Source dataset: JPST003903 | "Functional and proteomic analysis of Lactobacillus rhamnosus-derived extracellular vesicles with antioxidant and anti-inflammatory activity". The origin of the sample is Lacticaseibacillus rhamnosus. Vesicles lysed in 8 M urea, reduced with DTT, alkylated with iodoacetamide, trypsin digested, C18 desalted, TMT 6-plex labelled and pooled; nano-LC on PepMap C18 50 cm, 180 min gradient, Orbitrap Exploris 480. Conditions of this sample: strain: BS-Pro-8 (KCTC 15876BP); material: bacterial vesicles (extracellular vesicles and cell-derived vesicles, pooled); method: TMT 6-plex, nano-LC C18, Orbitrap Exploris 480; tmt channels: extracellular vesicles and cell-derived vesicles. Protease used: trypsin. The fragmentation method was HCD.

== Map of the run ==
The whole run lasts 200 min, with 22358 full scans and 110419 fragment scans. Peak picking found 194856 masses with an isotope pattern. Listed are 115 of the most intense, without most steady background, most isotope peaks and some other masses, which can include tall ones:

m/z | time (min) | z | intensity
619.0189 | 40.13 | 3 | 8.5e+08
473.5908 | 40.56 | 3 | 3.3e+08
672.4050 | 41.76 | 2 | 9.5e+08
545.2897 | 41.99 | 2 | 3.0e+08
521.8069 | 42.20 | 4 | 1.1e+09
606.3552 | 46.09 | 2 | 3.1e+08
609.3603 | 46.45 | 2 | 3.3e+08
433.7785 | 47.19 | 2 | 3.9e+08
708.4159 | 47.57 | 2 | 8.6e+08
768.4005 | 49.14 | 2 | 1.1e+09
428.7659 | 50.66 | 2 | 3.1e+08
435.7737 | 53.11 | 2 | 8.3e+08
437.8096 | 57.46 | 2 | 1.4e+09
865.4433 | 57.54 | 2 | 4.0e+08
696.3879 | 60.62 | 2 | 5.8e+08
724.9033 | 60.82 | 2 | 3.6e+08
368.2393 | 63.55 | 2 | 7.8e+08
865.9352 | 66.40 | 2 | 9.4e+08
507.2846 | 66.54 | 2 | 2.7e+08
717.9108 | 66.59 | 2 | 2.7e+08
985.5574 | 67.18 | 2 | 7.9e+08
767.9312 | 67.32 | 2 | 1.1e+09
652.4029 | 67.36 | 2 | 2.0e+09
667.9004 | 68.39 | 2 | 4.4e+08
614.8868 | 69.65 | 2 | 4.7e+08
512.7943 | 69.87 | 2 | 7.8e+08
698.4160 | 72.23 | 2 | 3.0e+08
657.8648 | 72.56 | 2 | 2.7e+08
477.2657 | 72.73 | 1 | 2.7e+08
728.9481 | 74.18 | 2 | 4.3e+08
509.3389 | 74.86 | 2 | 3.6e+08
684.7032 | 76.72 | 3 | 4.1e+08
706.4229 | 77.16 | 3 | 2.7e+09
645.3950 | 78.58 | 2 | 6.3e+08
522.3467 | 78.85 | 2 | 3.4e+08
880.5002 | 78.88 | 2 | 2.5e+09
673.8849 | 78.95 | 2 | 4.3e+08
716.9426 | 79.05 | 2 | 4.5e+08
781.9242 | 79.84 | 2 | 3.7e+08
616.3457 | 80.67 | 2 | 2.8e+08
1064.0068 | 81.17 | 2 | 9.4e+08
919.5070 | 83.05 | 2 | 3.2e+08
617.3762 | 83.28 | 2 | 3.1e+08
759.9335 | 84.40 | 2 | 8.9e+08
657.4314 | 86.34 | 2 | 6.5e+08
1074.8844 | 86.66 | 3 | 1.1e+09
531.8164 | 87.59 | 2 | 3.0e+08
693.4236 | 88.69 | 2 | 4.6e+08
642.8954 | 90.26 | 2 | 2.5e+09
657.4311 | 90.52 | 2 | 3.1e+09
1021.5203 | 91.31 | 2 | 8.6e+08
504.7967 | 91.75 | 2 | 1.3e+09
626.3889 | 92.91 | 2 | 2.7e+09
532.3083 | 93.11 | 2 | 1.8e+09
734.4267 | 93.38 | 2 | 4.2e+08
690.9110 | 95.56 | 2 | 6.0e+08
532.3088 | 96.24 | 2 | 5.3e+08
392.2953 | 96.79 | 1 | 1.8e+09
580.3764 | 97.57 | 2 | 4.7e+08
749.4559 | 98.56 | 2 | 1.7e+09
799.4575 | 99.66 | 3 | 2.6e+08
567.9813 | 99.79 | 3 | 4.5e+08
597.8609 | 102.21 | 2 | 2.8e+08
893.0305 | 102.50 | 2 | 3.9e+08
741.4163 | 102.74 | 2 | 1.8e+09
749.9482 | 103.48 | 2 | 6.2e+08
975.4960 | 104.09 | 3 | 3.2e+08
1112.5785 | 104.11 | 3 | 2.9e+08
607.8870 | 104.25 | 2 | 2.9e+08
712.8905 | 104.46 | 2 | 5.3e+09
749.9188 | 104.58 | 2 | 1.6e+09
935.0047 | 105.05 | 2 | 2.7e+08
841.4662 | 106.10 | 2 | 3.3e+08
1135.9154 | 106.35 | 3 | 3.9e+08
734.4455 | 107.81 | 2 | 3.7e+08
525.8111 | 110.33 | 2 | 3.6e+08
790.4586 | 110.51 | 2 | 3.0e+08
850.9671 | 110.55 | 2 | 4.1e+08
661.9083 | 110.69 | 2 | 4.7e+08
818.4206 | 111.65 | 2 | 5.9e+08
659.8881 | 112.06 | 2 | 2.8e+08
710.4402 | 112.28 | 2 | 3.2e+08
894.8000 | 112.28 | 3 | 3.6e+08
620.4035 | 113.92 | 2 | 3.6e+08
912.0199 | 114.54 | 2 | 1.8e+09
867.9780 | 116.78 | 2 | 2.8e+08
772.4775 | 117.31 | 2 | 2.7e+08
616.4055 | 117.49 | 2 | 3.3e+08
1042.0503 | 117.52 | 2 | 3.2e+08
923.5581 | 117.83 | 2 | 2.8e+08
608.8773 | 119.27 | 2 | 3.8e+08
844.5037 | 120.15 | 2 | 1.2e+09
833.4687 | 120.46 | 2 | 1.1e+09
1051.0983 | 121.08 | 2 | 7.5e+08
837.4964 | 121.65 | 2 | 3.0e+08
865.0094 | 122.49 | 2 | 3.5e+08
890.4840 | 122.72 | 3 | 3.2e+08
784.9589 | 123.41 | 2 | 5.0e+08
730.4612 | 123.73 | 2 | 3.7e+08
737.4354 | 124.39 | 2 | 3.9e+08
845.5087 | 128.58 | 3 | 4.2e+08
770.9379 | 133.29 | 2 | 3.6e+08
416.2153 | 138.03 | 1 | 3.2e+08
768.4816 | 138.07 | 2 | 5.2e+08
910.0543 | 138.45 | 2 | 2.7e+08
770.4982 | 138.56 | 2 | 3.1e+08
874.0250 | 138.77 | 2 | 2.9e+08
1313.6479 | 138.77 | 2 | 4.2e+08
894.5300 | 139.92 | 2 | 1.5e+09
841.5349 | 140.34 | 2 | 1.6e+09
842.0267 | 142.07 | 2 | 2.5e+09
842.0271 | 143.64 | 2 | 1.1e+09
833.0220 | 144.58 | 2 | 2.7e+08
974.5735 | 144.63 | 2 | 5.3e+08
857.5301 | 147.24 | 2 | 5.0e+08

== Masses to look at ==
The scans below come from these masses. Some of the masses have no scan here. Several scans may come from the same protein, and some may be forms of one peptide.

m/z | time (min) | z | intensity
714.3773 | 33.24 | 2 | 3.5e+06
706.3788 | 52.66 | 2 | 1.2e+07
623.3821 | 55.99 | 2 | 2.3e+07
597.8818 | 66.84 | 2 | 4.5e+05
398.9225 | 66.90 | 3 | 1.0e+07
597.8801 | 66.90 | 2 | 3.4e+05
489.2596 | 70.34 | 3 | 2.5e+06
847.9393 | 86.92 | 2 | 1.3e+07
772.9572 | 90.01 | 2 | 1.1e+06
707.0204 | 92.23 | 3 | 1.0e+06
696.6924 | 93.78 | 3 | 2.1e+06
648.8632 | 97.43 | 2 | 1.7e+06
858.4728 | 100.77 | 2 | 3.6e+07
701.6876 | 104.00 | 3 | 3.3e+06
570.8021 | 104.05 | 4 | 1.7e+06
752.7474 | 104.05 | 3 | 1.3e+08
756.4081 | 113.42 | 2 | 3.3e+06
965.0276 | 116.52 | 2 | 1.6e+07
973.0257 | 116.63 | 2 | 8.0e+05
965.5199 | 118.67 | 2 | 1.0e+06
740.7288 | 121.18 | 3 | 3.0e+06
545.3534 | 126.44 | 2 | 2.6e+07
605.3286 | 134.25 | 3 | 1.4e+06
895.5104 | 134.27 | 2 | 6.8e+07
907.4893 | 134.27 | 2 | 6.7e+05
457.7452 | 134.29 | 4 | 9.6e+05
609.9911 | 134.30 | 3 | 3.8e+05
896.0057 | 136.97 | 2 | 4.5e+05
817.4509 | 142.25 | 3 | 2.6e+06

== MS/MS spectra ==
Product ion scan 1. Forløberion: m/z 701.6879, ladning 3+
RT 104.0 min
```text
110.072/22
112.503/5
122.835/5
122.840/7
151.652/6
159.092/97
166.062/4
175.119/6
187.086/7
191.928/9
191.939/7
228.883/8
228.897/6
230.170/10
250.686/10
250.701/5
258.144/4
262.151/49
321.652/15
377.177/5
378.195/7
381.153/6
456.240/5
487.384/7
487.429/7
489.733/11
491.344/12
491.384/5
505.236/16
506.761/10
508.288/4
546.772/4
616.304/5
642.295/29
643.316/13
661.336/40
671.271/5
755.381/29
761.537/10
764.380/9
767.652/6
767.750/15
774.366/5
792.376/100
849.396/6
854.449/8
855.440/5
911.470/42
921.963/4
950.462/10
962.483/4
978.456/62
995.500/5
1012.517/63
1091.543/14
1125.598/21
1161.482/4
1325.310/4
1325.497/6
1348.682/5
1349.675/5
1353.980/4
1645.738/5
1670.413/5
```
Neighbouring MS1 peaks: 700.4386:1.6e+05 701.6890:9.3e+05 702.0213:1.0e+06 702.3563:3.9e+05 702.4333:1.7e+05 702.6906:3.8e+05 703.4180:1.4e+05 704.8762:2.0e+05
Ion assignments:
110.072  Imm-H
159.092  Imm-W
175.119  y1
230.170  cleaved tag
258.144  TGV internal
262.151  y2
321.652  y5 2+
377.177  y3
378.195  y6 2+
381.153  HQD internal
456.240  y8 2+
505.236  y4
506.761  y9 2+
642.295  y5
661.336  b4
755.381  y6
764.380  a5
774.366  b5-H2O
792.376  b5
854.449  y7
911.470  y8
950.462  a6
978.456  b6
995.500  y9-NH3
1012.517  y9
1091.543  b7
1125.598  y10
1348.682  b10
1349.675  b10 isotope
Candidate sequences: {"(tmt)-QESSMWITGVIHQDSR": 0.99}

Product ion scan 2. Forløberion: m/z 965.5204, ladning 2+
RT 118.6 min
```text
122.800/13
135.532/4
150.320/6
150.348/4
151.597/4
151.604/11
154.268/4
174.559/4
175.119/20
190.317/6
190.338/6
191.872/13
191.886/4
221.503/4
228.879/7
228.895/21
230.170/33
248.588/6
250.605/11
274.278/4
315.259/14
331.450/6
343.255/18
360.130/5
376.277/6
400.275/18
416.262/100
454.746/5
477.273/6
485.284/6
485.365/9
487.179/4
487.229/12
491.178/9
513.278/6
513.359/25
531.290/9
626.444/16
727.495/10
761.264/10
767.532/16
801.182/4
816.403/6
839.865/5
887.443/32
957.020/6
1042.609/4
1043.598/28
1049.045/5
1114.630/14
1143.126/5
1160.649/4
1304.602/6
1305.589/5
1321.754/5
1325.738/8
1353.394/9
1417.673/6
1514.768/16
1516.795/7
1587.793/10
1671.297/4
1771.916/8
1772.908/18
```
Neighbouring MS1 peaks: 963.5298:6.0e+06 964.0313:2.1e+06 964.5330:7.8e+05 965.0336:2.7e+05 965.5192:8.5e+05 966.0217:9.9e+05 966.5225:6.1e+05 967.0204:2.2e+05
Ion assignments:
175.119  y1
230.170  cleaved tag
315.259  a1
343.255  b1
400.275  b2
416.262  y4
485.365  a3
513.359  b3
531.290  y5
626.444  b4
727.495  b5
816.403  y8
887.443  y9
1043.598  b9
1114.630  b10
1304.602  y14
1417.673  y15
1514.768  b14
1587.793  y17
Candidate sequences: {"(tmt)-IGILTSGGDAPGMN(deam)AAVR": 0.99}

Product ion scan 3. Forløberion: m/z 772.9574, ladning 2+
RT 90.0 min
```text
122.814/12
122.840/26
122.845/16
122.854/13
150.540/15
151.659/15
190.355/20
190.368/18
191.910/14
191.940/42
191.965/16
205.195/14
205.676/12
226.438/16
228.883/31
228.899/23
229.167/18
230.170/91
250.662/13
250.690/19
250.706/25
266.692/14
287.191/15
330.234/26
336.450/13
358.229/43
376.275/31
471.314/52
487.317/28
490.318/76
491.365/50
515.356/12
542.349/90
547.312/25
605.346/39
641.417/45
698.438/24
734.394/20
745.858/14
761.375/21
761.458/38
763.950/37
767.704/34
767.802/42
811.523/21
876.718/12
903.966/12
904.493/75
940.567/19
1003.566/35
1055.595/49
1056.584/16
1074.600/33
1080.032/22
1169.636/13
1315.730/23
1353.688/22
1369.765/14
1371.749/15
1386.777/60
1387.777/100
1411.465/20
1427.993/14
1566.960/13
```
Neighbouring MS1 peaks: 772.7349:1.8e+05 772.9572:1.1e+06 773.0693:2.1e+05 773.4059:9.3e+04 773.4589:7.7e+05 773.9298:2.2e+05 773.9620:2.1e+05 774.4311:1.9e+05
Ion assignments:
230.170  cleaved tag
287.191  b1
330.234  a2
358.229  b2
376.275  y1
471.314  b3
490.318  y2
542.349  b4
605.346  y3
641.417  b5
698.438  b6
734.394  y4
763.950  precursor-H2O 2+
811.523  b7
904.493  y6
940.567  b8
1003.566  y7
1055.595  b9
1056.584  y8-H2O
1074.600  y8
1169.636  b10
Candidate sequences: {"(tmt)-GALAVGIEN(deam)NK(tmt)": 0.99}

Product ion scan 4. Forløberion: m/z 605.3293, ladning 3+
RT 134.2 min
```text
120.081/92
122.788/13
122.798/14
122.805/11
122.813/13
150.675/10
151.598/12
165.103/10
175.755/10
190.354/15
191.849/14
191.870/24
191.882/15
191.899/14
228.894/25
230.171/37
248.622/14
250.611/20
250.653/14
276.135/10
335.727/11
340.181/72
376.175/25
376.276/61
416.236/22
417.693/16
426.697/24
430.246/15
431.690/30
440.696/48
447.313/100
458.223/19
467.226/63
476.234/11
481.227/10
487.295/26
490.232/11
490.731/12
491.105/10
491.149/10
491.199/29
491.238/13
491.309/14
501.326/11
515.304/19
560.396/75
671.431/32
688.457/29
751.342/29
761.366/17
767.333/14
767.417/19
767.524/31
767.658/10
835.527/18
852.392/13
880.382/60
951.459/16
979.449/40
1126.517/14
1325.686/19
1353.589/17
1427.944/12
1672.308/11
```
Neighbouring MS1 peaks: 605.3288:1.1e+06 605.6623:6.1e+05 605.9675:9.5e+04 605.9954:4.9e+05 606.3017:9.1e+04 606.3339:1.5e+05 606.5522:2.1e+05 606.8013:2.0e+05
Ion assignments:
120.081  Imm-F
230.171  cleaved tag
376.276  y1
416.236  b2
447.313  y2
515.304  b3
560.396  y3
671.431  y4-NH3
688.457  y4
751.342  b5
835.527  y5
852.392  a6
880.382  b6
951.459  a7
979.449  b7
1126.517  b8
Candidate sequences: {"(tmt)-ADVPDEVFQLAK(tmt) with an aluminium ion in place of three protons (+23.958 Da); the site is not settled": 0.90}

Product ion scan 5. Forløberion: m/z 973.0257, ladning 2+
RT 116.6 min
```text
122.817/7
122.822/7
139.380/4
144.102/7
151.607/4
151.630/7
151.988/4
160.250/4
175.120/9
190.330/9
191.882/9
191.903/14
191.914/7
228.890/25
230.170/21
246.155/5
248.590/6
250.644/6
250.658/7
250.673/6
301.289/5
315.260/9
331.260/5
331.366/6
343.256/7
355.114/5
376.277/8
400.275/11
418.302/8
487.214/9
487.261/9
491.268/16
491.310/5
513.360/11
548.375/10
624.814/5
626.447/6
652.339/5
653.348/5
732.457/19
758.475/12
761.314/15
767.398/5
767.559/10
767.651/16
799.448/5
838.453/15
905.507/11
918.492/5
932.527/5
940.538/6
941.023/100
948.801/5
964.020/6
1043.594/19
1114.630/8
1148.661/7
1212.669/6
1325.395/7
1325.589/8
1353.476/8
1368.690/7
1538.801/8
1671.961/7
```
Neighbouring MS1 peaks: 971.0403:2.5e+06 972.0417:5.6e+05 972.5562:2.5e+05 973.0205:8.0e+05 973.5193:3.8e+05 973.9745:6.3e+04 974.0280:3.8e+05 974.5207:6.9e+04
Compared with scan 2, this peptide measures about 15.01 Da heavier. The peaks in common include scan 2's b1, b2, b3, b4, b9, b10 and y1.
Ion assignments:
175.120  y1
230.170  cleaved tag
315.260  a1
343.256  b1
400.275  b2
513.360  b3
626.447  b4
838.453  y9-CH4SO
941.023  precursor-CH4SO 2+
964.020  precursor-H2O 2+
1043.594  b9
1114.630  b10
1368.690  y15-CH4SO
1538.801  y17-CH4SO
Candidate sequences: {"(tmt)-IGILTSGGDAPGM(ox)NAAVR": 0.90}

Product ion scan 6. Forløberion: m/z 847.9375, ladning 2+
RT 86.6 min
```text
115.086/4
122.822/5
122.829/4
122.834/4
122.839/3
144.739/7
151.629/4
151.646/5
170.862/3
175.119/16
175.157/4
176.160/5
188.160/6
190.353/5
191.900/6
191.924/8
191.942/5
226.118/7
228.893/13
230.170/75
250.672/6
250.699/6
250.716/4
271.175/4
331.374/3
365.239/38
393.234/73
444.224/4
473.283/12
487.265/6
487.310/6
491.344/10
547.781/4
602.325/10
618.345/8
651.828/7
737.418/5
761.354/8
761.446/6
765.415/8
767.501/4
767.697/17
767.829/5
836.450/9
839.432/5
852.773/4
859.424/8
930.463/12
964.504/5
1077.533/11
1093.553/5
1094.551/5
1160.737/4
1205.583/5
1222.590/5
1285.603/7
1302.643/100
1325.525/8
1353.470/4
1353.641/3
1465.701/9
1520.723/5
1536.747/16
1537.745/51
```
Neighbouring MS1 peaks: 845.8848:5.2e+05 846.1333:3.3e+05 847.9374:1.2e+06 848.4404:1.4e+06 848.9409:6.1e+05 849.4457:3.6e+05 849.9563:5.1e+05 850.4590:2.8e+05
Ion assignments:
175.119  y1
226.118  PQ internal
230.170  cleaved tag
271.175  y2-NH3
365.239  a1
393.234  b1
444.224  PQFA internal
473.283  y4
602.325  y5
618.345  b3
651.828  y11 2+
737.418  a4
765.415  b4
836.450  b5
839.432  precursor-NH3 2+
859.424  y7
930.463  y8
964.504  b6
1077.533  y9
1093.553  b7
1094.551  b7 isotope
1205.583  y10
1222.590  b8
1302.643  y11
Candidate sequences: {"(tmt)-YPQFAQEEGQLR": 0.99}

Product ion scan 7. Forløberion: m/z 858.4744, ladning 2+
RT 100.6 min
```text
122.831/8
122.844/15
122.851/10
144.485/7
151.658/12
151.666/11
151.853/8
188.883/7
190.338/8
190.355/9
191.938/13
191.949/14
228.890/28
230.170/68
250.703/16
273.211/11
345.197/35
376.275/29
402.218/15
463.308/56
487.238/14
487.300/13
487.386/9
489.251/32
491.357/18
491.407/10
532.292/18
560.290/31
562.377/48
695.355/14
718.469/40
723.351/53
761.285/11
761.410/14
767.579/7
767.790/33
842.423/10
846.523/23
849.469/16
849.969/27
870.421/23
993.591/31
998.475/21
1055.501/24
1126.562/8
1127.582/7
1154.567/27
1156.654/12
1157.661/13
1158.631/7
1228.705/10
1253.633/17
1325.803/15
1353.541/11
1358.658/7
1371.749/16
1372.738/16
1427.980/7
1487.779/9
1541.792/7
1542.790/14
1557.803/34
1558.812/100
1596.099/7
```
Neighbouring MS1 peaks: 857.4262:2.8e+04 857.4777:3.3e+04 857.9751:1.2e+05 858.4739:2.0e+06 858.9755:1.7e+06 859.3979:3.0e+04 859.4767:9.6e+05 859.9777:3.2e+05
Ion assignments:
230.170  cleaved tag
345.197  b1
376.275  y1
402.218  b2
463.308  y2
489.251  b3
532.292  a4
560.290  b4
562.377  y3
695.355  a5
718.469  y5
723.351  b5
842.423  a6
846.523  y6
849.469  precursor-H2O 2+
849.969  precursor-H2O 2+ isotope
870.421  b6
993.591  y7
998.475  b7
1055.501  b8
1154.567  b9
1156.654  y8
1157.661  y8 isotope
1253.633  b10
1371.749  y11
Candidate sequences: {"(tmt)-DGSAYFQGVVSK(tmt)": 0.99}

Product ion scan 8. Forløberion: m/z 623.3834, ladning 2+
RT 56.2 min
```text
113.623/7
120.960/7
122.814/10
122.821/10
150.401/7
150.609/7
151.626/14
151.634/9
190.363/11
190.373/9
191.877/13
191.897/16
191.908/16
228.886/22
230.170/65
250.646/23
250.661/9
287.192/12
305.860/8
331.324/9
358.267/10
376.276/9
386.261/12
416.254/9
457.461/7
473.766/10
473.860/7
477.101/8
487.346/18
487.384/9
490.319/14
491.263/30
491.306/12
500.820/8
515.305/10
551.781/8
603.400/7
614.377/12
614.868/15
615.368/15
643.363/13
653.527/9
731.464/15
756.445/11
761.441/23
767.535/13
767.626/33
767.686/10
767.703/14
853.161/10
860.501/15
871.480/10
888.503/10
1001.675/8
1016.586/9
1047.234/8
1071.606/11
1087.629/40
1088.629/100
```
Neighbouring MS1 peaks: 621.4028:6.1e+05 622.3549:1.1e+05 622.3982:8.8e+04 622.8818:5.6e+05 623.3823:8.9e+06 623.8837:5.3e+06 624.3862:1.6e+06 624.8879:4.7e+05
Ion assignments:
230.170  cleaved tag
287.192  b1
358.267  a2
376.276  y1
386.261  b2
490.319  y2
515.305  b3
603.400  y3
614.377  precursor-H2O 2+
614.868  precursor-NH3 2+
615.368  a4
643.363  b4
731.464  y4
756.445  b5
860.501  y5
Candidate sequences: {"(tmt)-GVEQLNK(tmt)": 0.99}

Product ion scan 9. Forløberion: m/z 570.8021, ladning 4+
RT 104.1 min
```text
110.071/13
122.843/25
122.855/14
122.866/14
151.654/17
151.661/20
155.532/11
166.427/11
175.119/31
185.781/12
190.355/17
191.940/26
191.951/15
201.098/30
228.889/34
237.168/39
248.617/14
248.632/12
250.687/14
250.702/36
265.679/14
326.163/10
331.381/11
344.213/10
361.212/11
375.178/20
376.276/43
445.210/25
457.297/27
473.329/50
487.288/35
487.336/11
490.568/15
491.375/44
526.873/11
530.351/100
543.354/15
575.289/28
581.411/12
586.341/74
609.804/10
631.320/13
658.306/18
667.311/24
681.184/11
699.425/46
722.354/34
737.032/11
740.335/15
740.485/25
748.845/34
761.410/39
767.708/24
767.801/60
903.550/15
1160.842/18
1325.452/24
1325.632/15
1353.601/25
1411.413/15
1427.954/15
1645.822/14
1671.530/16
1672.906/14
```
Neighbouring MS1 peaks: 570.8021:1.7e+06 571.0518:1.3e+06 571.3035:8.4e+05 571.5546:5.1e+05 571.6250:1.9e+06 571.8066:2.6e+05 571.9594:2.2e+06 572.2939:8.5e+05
Ion assignments:
110.071  Imm-H
237.168  y2 2+
344.213  b1
376.276  y1
457.297  b2
473.329  y2
586.341  b3
609.804  b9 2+
658.306  b10-H2O 2+
667.311  b10 2+
699.425  b4
740.335  b11-NH3 2+
748.845  b11 2+
Candidate sequences: {"(tmt)-NIELVGDSHDYPITPK(tmt) and an aluminium ion in place of three protons (+23.958 Da), position not fixed by the fragments": 0.90}

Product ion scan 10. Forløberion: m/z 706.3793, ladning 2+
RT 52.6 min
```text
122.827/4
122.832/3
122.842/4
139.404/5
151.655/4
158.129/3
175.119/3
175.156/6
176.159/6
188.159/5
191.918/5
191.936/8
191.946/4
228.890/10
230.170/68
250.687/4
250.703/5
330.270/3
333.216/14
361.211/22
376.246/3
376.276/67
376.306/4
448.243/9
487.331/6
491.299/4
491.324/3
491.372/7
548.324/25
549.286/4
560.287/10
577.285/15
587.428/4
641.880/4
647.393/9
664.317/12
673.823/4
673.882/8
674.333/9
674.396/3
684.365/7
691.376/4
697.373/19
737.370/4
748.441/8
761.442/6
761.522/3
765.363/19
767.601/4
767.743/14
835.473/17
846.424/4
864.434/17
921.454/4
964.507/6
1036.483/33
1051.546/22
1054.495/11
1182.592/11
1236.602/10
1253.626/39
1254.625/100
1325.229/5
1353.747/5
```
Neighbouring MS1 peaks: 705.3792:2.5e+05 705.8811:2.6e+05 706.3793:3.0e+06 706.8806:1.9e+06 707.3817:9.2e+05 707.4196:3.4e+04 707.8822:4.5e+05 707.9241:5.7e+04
Ion assignments:
230.170  cleaved tag
333.216  a1
361.211  b1
376.276  y1
448.243  b2
491.299  y2
548.324  y3
549.286  a3
577.285  b3
647.393  y4
664.317  b4
697.373  precursor-H2O 2+
737.370  a5
748.441  y5
765.363  b5
835.473  y6
846.424  b6-H2O
864.434  b6
921.454  b7
964.507  y7
1036.483  b8
1051.546  y8
Candidate sequences: {"(tmt)-MSESTVGDK(tmt)": 0.99}

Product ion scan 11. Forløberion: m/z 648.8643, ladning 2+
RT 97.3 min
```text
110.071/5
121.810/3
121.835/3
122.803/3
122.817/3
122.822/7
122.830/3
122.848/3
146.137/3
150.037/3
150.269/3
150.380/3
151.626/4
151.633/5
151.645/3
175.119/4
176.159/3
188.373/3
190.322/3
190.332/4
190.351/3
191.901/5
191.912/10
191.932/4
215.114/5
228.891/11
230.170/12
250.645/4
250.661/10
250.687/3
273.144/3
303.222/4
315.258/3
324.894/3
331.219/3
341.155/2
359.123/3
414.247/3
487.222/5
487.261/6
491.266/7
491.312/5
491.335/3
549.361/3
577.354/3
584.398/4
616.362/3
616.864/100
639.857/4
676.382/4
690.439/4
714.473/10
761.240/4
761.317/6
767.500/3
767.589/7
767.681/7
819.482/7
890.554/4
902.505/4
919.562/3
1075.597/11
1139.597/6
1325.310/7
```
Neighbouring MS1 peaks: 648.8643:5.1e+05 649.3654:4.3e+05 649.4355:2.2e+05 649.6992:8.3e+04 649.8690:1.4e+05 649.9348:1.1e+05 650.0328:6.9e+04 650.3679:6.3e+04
Ion assignments:
175.119  y1
215.114  y2-NH3
230.170  cleaved tag
303.222  a1
331.219  b1
414.247  y4-CH4SO
549.361  a3
577.354  b3
616.864  precursor-CH4SO 2+
639.857  precursor-H2O 2+
690.439  b4
819.482  b5
902.505  y8-CH4SO
Candidate sequences: {"(tmt)-TFVIEVM(ox)GR": 0.90}

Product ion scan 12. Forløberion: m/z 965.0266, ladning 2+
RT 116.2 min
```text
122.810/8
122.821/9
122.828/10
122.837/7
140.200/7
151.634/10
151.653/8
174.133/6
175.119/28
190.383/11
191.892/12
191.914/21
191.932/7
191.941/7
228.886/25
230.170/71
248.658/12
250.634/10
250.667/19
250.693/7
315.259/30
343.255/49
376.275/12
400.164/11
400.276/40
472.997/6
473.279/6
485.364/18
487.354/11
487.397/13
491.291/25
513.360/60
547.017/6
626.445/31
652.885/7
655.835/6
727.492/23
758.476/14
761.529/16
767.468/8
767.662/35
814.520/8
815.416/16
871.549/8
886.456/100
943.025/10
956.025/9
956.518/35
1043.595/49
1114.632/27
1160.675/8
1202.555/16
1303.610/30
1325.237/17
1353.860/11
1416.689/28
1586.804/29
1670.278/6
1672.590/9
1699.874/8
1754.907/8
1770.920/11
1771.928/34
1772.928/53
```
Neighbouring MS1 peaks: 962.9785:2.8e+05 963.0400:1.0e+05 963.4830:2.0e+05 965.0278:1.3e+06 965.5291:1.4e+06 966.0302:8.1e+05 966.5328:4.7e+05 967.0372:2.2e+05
Against scan 2, this peptide measures about 0.99 Da lighter. The peaks in common include scan 2's b1, b2, b3, b4, b5, b9, b10 and y1. Moved by the same mass: scan 2's y8 to 815.416, y9 to 886.456, y14 to 1303.610, y15 to 1416.689, y17 to 1586.804.
Ion assignments:
175.119  y1
230.170  cleaved tag
315.259  a1
343.255  b1
400.164  PGMN internal
400.276  b2
485.364  a3
513.360  b3
626.445  b4
727.492  b5
814.520  b6
815.416  y8
871.549  b7
886.456  y9
956.025  precursor-H2O 2+
956.518  precursor-NH3 2+
1043.595  b9
1114.632  b10
1202.555  y13
1303.610  y14
1416.689  y15
1586.804  y17
Candidate sequences: {"(tmt)-IGILTSGGDAPGMNAAVR": 0.99}

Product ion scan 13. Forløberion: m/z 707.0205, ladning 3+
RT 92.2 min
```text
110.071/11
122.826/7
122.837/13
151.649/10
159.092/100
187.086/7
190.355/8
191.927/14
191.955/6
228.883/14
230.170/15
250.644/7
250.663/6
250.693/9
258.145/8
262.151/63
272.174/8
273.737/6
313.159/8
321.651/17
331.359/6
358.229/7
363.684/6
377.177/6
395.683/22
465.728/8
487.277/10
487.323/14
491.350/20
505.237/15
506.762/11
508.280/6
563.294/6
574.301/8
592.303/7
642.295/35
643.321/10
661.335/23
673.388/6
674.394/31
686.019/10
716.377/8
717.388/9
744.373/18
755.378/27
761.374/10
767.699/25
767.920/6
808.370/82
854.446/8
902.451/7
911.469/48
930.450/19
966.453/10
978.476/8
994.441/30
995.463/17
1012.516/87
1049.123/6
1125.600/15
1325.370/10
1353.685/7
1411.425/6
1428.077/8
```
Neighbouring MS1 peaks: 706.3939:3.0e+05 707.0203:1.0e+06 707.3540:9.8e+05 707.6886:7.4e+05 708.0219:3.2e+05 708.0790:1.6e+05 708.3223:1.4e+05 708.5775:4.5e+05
Relative to scan 1, the neutral mass is about 16.00 Da heavier. Shared peaks include scan 1's y5, y5 2+, y6, y7, y8, y9, y9 2+ and y10. Moved by the same mass: that scan's b5 to 808.370, b6 to 994.441.
Ion assignments:
110.071  Imm-H
159.092  Imm-W
230.170  cleaved tag
258.145  TGV internal
262.151  y2
321.651  y5 2+
358.229  b1
377.177  y3
505.237  y4
506.762  y9 2+
574.301  b3
642.295  y5
643.321  b4-H2O
661.335  b4
744.373  b5-CH4SO
755.378  y6
808.370  b5
854.446  y7
911.469  y8
930.450  b6-CH4SO
966.453  a6
994.441  b6
1012.516  y9
1125.600  y10
Candidate sequences: {"(tmt)-QESSM(ox)WITGVIHQDSR": 0.99}

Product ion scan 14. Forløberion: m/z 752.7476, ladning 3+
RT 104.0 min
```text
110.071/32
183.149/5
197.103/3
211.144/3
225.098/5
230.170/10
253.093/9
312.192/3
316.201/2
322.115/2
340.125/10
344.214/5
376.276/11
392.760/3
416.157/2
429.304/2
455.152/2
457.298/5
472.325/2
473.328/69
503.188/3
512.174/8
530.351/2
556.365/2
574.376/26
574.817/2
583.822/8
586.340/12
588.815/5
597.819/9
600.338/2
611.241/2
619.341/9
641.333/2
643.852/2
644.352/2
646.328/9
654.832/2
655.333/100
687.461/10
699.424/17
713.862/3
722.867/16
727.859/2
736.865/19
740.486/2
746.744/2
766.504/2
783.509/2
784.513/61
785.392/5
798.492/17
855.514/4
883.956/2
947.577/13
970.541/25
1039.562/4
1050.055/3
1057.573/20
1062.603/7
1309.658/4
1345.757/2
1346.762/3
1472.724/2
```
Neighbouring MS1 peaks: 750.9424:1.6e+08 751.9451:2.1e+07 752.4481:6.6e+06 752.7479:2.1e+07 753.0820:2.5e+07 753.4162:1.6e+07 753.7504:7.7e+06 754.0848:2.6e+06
Relative to scan 9, this peptide measures about 23.96 Da lighter. Shared peaks include scan 9's b1, b2, b3, b4, y1 and y2. Shifted by that mass, divided by the ion's charge: that scan's b9 2+ to 597.819, b10 2+ to 655.333, b11 2+ to 736.865.
Ion assignments:
110.071  Imm-H
183.149  PI-CO internal
197.103  SH-CO internal
211.144  PI internal
225.098  SH internal
230.170  cleaved tag
253.093  HD internal
312.192  PIT internal
322.115  DSH-H2O internal
340.125  DSH internal
344.214  b1
376.276  y1
392.760  y5 2+
416.157  HDY internal
429.304  a2
455.152  DSHD internal
457.298  b2
473.328  y2
503.188  SHDY internal
556.365  y3-H2O
574.376  y3
586.340  b3
588.815  b9-H2O 2+
597.819  b9 2+
600.338  y8 2+
643.852  y9 2+
644.352  y9 2+ isotope
646.328  b10-H2O 2+
655.333  b10 2+
687.461  y4
699.424  b4
727.859  b11-H2O 2+
736.865  b11 2+
746.744  precursor-H2O 3+
766.504  y5-H2O
784.513  y5
785.392  b12 2+
798.492  b5
855.514  b6
947.577  y6
970.541  b7
1039.562  b8-H2O
1057.573  b8
1062.603  y7
1309.658  b10
1472.724  b11
Candidate sequences: {"(tmt)-NIELVGDSHDYPITPK(tmt)": 0.99}

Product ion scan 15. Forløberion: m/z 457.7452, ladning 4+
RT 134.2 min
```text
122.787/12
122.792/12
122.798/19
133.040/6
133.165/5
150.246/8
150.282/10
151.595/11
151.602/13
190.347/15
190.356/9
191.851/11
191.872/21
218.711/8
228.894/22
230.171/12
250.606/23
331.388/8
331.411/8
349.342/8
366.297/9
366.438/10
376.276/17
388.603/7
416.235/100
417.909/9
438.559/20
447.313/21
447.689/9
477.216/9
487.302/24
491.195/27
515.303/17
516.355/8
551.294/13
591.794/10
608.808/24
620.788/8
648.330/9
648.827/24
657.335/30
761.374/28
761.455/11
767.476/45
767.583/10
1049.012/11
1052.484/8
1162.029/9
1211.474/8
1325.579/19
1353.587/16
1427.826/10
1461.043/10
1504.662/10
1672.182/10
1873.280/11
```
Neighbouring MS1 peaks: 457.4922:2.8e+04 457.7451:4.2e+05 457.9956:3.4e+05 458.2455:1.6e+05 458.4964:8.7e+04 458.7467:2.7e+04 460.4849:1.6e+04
Relative to scan 4, this peptide measures about 13.99 Da heavier. Recurring here: scan 4's b2, b3, y1 and y2.
Ion assignments:
230.171  cleaved tag
376.276  y1
416.235  b2
447.313  y2
515.303  b3
551.294  y7 2+
608.808  y8 2+
648.330  y9-H2O 2+
648.827  y9-NH3 2+
657.335  y9 2+
Candidate sequences: {"(tmt)-ADVPDEVFQLAK(tmt), carrying a calcium ion in place of two protons (+37.947 Da) at an undetermined site": 0.90}

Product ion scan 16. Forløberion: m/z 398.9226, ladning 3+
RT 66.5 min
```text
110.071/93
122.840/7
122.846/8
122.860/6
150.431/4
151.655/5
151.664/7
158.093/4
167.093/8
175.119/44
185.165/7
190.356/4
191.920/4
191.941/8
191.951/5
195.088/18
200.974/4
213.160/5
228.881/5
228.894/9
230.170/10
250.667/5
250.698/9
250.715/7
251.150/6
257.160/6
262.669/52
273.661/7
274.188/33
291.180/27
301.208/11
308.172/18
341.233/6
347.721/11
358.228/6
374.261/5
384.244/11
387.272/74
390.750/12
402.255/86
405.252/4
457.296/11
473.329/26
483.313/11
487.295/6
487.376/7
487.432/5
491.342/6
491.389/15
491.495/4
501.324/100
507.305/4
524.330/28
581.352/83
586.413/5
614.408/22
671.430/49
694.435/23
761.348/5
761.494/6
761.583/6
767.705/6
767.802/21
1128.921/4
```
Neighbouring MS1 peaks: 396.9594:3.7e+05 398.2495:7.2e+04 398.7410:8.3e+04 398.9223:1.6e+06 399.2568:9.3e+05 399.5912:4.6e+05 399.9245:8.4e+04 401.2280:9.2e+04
Ion assignments:
110.071  Imm-H
158.093  y1-NH3
167.093  GH-CO internal
175.119  y1
185.165  VL-CO internal
195.088  GH internal
213.160  VL internal
230.170  cleaved tag
251.150  HI internal
257.160  y2-NH3
262.669  y4 2+
274.188  y2
291.180  y5 2+
301.208  b1
308.172  LGH internal
347.721  y6 2+
374.261  a2
384.244  b2-H2O
387.272  y3
402.255  b2
473.329  a3
483.313  b3-H2O
501.324  b3
507.305  y4-NH3
524.330  y4
581.352  y5
586.413  a4
614.408  b4
671.430  b5
694.435  y6
Candidate sequences: {"(tmt)-ATVLGHIVR": 0.99}

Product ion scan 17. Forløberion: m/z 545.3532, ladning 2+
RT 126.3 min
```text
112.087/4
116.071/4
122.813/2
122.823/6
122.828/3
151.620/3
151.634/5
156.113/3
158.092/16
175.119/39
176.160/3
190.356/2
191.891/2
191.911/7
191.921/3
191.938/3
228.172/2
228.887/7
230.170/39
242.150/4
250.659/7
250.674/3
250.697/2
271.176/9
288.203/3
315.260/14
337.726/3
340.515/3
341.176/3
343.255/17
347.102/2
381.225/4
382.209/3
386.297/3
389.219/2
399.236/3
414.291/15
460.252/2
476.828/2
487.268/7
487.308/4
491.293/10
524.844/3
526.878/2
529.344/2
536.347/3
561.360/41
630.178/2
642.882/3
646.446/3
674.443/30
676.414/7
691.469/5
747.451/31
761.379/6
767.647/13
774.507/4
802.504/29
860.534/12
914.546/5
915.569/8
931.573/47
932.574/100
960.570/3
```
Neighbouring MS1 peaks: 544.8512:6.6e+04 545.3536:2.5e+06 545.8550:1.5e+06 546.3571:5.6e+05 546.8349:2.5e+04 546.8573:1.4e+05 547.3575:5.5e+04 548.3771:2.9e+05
Ion assignments:
112.087  Imm-R-NH3
158.092  y1-NH3
175.119  y1
230.170  cleaved tag
242.150  LQ internal
271.176  y2-NH3
288.203  y2
315.260  a1
343.255  b1
386.297  a2
389.219  FLQ internal
399.236  y3-NH3
414.291  b2
529.344  y4
536.347  precursor-H2O 2+
561.360  b3
646.446  a4
674.443  b4
676.414  y5
747.451  y6
774.507  a5
802.504  b5
Candidate sequences: {"(tmt)-IAFLQLR": 0.99}

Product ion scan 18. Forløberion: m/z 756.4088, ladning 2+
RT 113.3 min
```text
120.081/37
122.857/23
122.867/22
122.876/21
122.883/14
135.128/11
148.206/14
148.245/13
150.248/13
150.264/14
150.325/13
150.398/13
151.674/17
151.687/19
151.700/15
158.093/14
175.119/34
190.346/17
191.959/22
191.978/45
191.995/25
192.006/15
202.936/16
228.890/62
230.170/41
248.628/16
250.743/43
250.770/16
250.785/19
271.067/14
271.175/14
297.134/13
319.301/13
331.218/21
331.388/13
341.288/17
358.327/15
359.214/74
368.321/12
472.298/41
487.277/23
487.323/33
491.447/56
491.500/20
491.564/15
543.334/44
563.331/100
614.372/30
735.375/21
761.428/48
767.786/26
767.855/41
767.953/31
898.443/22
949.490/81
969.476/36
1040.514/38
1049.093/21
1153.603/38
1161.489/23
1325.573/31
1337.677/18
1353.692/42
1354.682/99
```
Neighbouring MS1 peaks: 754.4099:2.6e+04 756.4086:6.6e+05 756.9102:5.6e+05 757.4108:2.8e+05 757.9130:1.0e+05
Ion assignments:
120.081  Imm-F
158.093  y1-NH3
175.119  y1
230.170  cleaved tag
271.175  y2-NH3
331.218  a1
359.214  b1
472.298  b2
543.334  b3
563.331  y4
614.372  b4
735.375  y6
898.443  y7
949.490  b7
969.476  y8
1040.514  y9
1153.603  y10
Candidate sequences: {"(tmt)-ELAAYGDFQLR": 0.99}

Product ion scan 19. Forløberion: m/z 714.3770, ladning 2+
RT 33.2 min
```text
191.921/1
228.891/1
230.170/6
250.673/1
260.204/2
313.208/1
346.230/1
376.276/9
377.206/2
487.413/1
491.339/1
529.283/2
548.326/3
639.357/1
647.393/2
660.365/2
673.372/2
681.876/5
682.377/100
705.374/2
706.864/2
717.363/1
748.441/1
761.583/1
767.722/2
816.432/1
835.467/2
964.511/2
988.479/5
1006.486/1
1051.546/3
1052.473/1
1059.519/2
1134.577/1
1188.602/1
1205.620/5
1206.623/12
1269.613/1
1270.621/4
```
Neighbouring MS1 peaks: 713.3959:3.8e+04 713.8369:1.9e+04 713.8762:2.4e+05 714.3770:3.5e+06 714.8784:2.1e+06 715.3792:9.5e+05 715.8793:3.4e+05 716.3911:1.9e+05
Relative to scan 10, the neutral mass is about 16.00 Da heavier. The peaks in common include scan 10's y1, y3, y4, y5, y6, y7 and y8. Shifted by that mass: that scan's b1 to 377.206, b8 to 1052.473.
Ion assignments:
230.170  cleaved tag
376.276  y1
377.206  b1
529.283  b3-CH4SO
548.326  y3
647.393  y4
682.377  precursor-CH4SO 2+
705.374  precursor-H2O 2+
717.363  b5-CH4SO
748.441  y5
816.432  b6-CH4SO
835.467  y6
964.511  y7
988.479  b8-CH4SO
1051.546  y8
1052.473  b8
Candidate sequences: {"(tmt)-M(ox)SESTVGDK(tmt)": 0.90}

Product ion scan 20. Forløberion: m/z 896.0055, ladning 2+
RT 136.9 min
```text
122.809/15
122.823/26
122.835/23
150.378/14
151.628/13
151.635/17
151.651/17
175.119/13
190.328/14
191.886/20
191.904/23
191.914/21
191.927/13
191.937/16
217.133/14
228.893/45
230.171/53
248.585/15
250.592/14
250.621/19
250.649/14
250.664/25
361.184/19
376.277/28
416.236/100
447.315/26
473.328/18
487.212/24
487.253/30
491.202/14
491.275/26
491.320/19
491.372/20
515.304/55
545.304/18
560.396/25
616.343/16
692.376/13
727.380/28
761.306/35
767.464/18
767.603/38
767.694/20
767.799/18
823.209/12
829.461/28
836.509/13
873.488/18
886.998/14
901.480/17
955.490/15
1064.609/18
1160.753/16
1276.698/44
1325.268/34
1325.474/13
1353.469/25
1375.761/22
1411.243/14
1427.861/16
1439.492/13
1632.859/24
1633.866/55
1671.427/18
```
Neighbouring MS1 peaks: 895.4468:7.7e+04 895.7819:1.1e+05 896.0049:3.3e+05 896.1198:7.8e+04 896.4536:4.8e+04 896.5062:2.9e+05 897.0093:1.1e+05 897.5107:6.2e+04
Compared with scan 4, this peptide measures about 22.97 Da lighter. The peaks in common include that scan's b2, b3, y1, y2 and y3.
Ion assignments:
230.171  cleaved tag
376.277  y1
416.236  b2
447.315  y2
515.304  b3
560.396  y3
727.380  b5
836.509  y5
886.998  precursor-H2O 2+
955.490  b7
1064.609  y7
1276.698  y9
1375.761  y10
Candidate sequences: {"(tmt)-ADVPDEVFQ(deam)LAK(tmt)": 0.98}

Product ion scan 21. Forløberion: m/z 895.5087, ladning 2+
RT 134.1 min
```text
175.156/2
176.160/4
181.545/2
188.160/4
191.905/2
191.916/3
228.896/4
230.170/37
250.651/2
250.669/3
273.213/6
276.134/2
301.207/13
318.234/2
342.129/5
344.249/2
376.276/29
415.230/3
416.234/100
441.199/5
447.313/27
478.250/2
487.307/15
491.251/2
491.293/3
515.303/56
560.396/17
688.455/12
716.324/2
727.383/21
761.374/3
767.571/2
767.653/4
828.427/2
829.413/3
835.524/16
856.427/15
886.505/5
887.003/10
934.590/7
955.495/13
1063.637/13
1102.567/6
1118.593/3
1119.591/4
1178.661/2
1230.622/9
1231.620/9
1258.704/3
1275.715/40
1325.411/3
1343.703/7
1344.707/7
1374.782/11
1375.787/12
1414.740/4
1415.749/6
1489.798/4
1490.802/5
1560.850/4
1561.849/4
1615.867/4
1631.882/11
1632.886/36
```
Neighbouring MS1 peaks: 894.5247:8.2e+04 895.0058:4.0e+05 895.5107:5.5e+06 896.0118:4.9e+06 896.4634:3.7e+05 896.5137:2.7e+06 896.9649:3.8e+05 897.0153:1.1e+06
Compared with scan 20, this peptide measures about 0.99 Da lighter. The peaks in common include scan 20's b2, b3, b5, b7, y1, y2 and y3. Shifted by that mass: that scan's y5 to 835.524, y7 to 1063.637, y9 to 1275.715, y10 to 1374.782.
Ion assignments:
230.170  cleaved tag
273.213  a1
276.134  FQ internal
301.207  b1
342.129  PDE internal
376.276  y1
416.234  b2
441.199  VPDE internal
447.313  y2
487.307  a3
515.303  b3
560.396  y3
688.455  y4
716.324  PDEVFQ internal
727.383  b5
828.427  a6
835.524  y5
856.427  b6
886.505  precursor-H2O 2+
887.003  precursor-NH3 2+
934.590  y6
955.495  b7
1063.637  y7
1102.567  b8
1178.661  y8
1230.622  b9
1231.620  b9 isotope
1275.715  y9
1343.703  b10
1344.707  b10 isotope
1374.782  y10
1375.787  y10 isotope
1414.740  b11
1415.749  b11 isotope
1489.798  y11
1490.802  y11 isotope
Candidate sequences: {"(tmt)-ADVPDEVFQLAK(tmt)": 0.99}

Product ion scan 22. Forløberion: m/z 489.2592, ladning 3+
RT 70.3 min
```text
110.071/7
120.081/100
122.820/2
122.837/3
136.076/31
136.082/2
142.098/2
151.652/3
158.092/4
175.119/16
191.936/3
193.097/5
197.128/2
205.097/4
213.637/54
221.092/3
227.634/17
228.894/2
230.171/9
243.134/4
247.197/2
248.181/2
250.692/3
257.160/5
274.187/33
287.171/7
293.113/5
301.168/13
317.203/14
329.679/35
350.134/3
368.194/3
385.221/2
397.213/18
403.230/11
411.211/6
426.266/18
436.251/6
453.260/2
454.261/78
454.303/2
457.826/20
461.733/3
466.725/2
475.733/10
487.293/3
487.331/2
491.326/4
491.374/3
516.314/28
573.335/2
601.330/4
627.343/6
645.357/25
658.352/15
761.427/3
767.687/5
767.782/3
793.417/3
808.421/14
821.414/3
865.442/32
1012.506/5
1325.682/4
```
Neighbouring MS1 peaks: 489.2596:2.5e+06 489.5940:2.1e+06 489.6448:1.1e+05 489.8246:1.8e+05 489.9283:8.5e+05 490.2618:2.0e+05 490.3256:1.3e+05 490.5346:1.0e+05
Ion assignments:
110.071  Imm-H
120.081  Imm-F
136.076  Imm-Y
158.092  y1-NH3
175.119  y1
193.097  GY-CO internal
205.097  FG internal
221.092  GY internal
227.634  b2 2+
230.171  cleaved tag
243.134  EI internal
257.160  y2-NH3
274.187  y2
293.113  YE internal
301.168  b3 2+
317.203  b1
329.679  b4 2+
350.134  GYE internal
385.221  y3-H2O
403.230  y3
411.211  b5 2+
426.266  a2
436.251  b2-H2O
454.261  b2
466.725  b6-H2O 2+
475.733  b6 2+
516.314  y4
573.335  a3
601.330  b3
627.343  y5-H2O
645.357  y5
658.352  b4
793.417  a5
808.421  y6
821.414  b5
865.442  y7
1012.506  y8
Candidate sequences: {"(tmt)-SHFGYEIEVR": 0.99}

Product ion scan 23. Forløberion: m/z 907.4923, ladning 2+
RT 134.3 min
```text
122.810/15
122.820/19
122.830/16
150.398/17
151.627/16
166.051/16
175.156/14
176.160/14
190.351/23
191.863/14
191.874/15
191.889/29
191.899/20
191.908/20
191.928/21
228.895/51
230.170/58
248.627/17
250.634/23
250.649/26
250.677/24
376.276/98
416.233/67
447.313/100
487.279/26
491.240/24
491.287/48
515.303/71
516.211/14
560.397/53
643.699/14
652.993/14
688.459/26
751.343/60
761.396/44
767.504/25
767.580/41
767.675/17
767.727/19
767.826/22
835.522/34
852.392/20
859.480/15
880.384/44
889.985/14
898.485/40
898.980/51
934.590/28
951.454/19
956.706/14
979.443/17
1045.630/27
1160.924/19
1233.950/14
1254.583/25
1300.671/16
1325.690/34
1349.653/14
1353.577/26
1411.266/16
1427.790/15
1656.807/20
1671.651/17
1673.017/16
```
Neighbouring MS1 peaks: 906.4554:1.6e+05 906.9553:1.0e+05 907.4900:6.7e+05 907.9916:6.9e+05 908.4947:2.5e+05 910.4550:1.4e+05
The same neutral mass as scan 4, in a different charge state and at about the same time. Shared peaks include scan 4's b5, b6, b7, y1, y2, y3, y4 and y5.
Ion assignments:
230.170  cleaved tag
376.276  y1
416.233  b2
447.313  y2
515.303  b3
560.397  y3
688.459  y4
751.343  b5
835.522  y5
852.392  a6
880.384  b6
898.485  precursor-H2O 2+
898.980  precursor-NH3 2+
934.590  y6
951.454  a7
979.443  b7
1045.630  y7-H2O
1254.583  b9
1349.653  b10-H2O
Candidate sequences: {"(tmt)-ADVPDEVFQLAK(tmt) plus an aluminium ion in place of three protons (+23.958 Da), site not determined": 0.90}

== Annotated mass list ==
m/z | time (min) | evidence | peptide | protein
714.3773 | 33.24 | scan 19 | (tmt)-M(ox)SESTVGDK(tmt) | pfkA
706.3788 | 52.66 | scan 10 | (tmt)-MSESTVGDK(tmt) | pfkA
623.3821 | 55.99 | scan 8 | (tmt)-GVEQLNK(tmt) | pfkA
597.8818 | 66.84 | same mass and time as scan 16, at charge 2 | (tmt)-ATVLGHIVR | pfkA
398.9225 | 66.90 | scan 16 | (tmt)-ATVLGHIVR | pfkA
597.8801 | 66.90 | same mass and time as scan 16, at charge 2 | (tmt)-ATVLGHIVR | pfkA
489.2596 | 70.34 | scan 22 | (tmt)-SHFGYEIEVR | asnS
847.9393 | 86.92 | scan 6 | (tmt)-YPQFAQEEGQLR | pfkA
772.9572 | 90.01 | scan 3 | (tmt)-GALAVGIEN(deam)NK(tmt) | pfkA
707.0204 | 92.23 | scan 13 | (tmt)-QESSM(ox)WITGVIHQDSR | asnS
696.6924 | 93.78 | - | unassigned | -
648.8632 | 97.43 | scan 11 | (tmt)-TFVIEVM(ox)GR | pfkA
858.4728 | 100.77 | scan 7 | (tmt)-DGSAYFQGVVSK(tmt) | asnS
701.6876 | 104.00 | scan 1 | (tmt)-QESSMWITGVIHQDSR | asnS
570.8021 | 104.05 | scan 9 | (tmt)-NIELVGDSHDYPITPK(tmt), carrying an aluminium ion in place of three protons (+23.958 Da) at an undetermined site | asnS
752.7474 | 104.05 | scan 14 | (tmt)-NIELVGDSHDYPITPK(tmt) | asnS
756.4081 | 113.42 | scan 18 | (tmt)-ELAAYGDFQLR | pfkA
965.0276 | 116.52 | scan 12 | (tmt)-IGILTSGGDAPGMNAAVR | pfkA
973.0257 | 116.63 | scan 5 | (tmt)-IGILTSGGDAPGM(ox)NAAVR | pfkA
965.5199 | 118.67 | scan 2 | (tmt)-IGILTSGGDAPGMN(deam)AAVR | pfkA
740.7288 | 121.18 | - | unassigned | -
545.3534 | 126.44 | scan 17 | (tmt)-IAFLQLR | asnS
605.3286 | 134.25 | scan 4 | (tmt)-ADVPDEVFQLAK(tmt) plus an aluminium ion in place of three protons (+23.958 Da), site not determined | asnS
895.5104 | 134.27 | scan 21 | (tmt)-ADVPDEVFQLAK(tmt) | asnS
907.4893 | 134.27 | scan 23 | (tmt)-ADVPDEVFQLAK(tmt) and an aluminium ion in place of three protons (+23.958 Da), position not fixed by the fragments | asnS
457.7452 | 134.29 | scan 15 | (tmt)-ADVPDEVFQLAK(tmt) with a calcium ion in place of two protons (+37.947 Da) (unlocalised) | asnS
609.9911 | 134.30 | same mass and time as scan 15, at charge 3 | (tmt)-ADVPDEVFQLAK(tmt) plus a calcium ion in place of two protons (+37.947 Da), site not determined | asnS
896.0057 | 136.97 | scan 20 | (tmt)-ADVPDEVFQ(deam)LAK(tmt) | asnS
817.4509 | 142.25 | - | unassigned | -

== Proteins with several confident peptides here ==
- Scans 1, 4, 7, 9, 13, 14, 15, 17, 20, 21, 22 and 23: 6 peptides of Asparagine--tRNA ligase (asnS, A0A180CAK3). These scans cover residues 33-63 and 67-108 of its 432 residues.
- Scans 2, 3, 5, 6, 8, 10, 11, 12, 16, 18 and 19: 8 peptides of ATP-dependent 6-phosphofructokinase (pfkA, A0A0E3CQC0). These scans cover residues 4-21, 52-60, 73-91, 163-171, 233-252 and 280-290 of its 319 residues.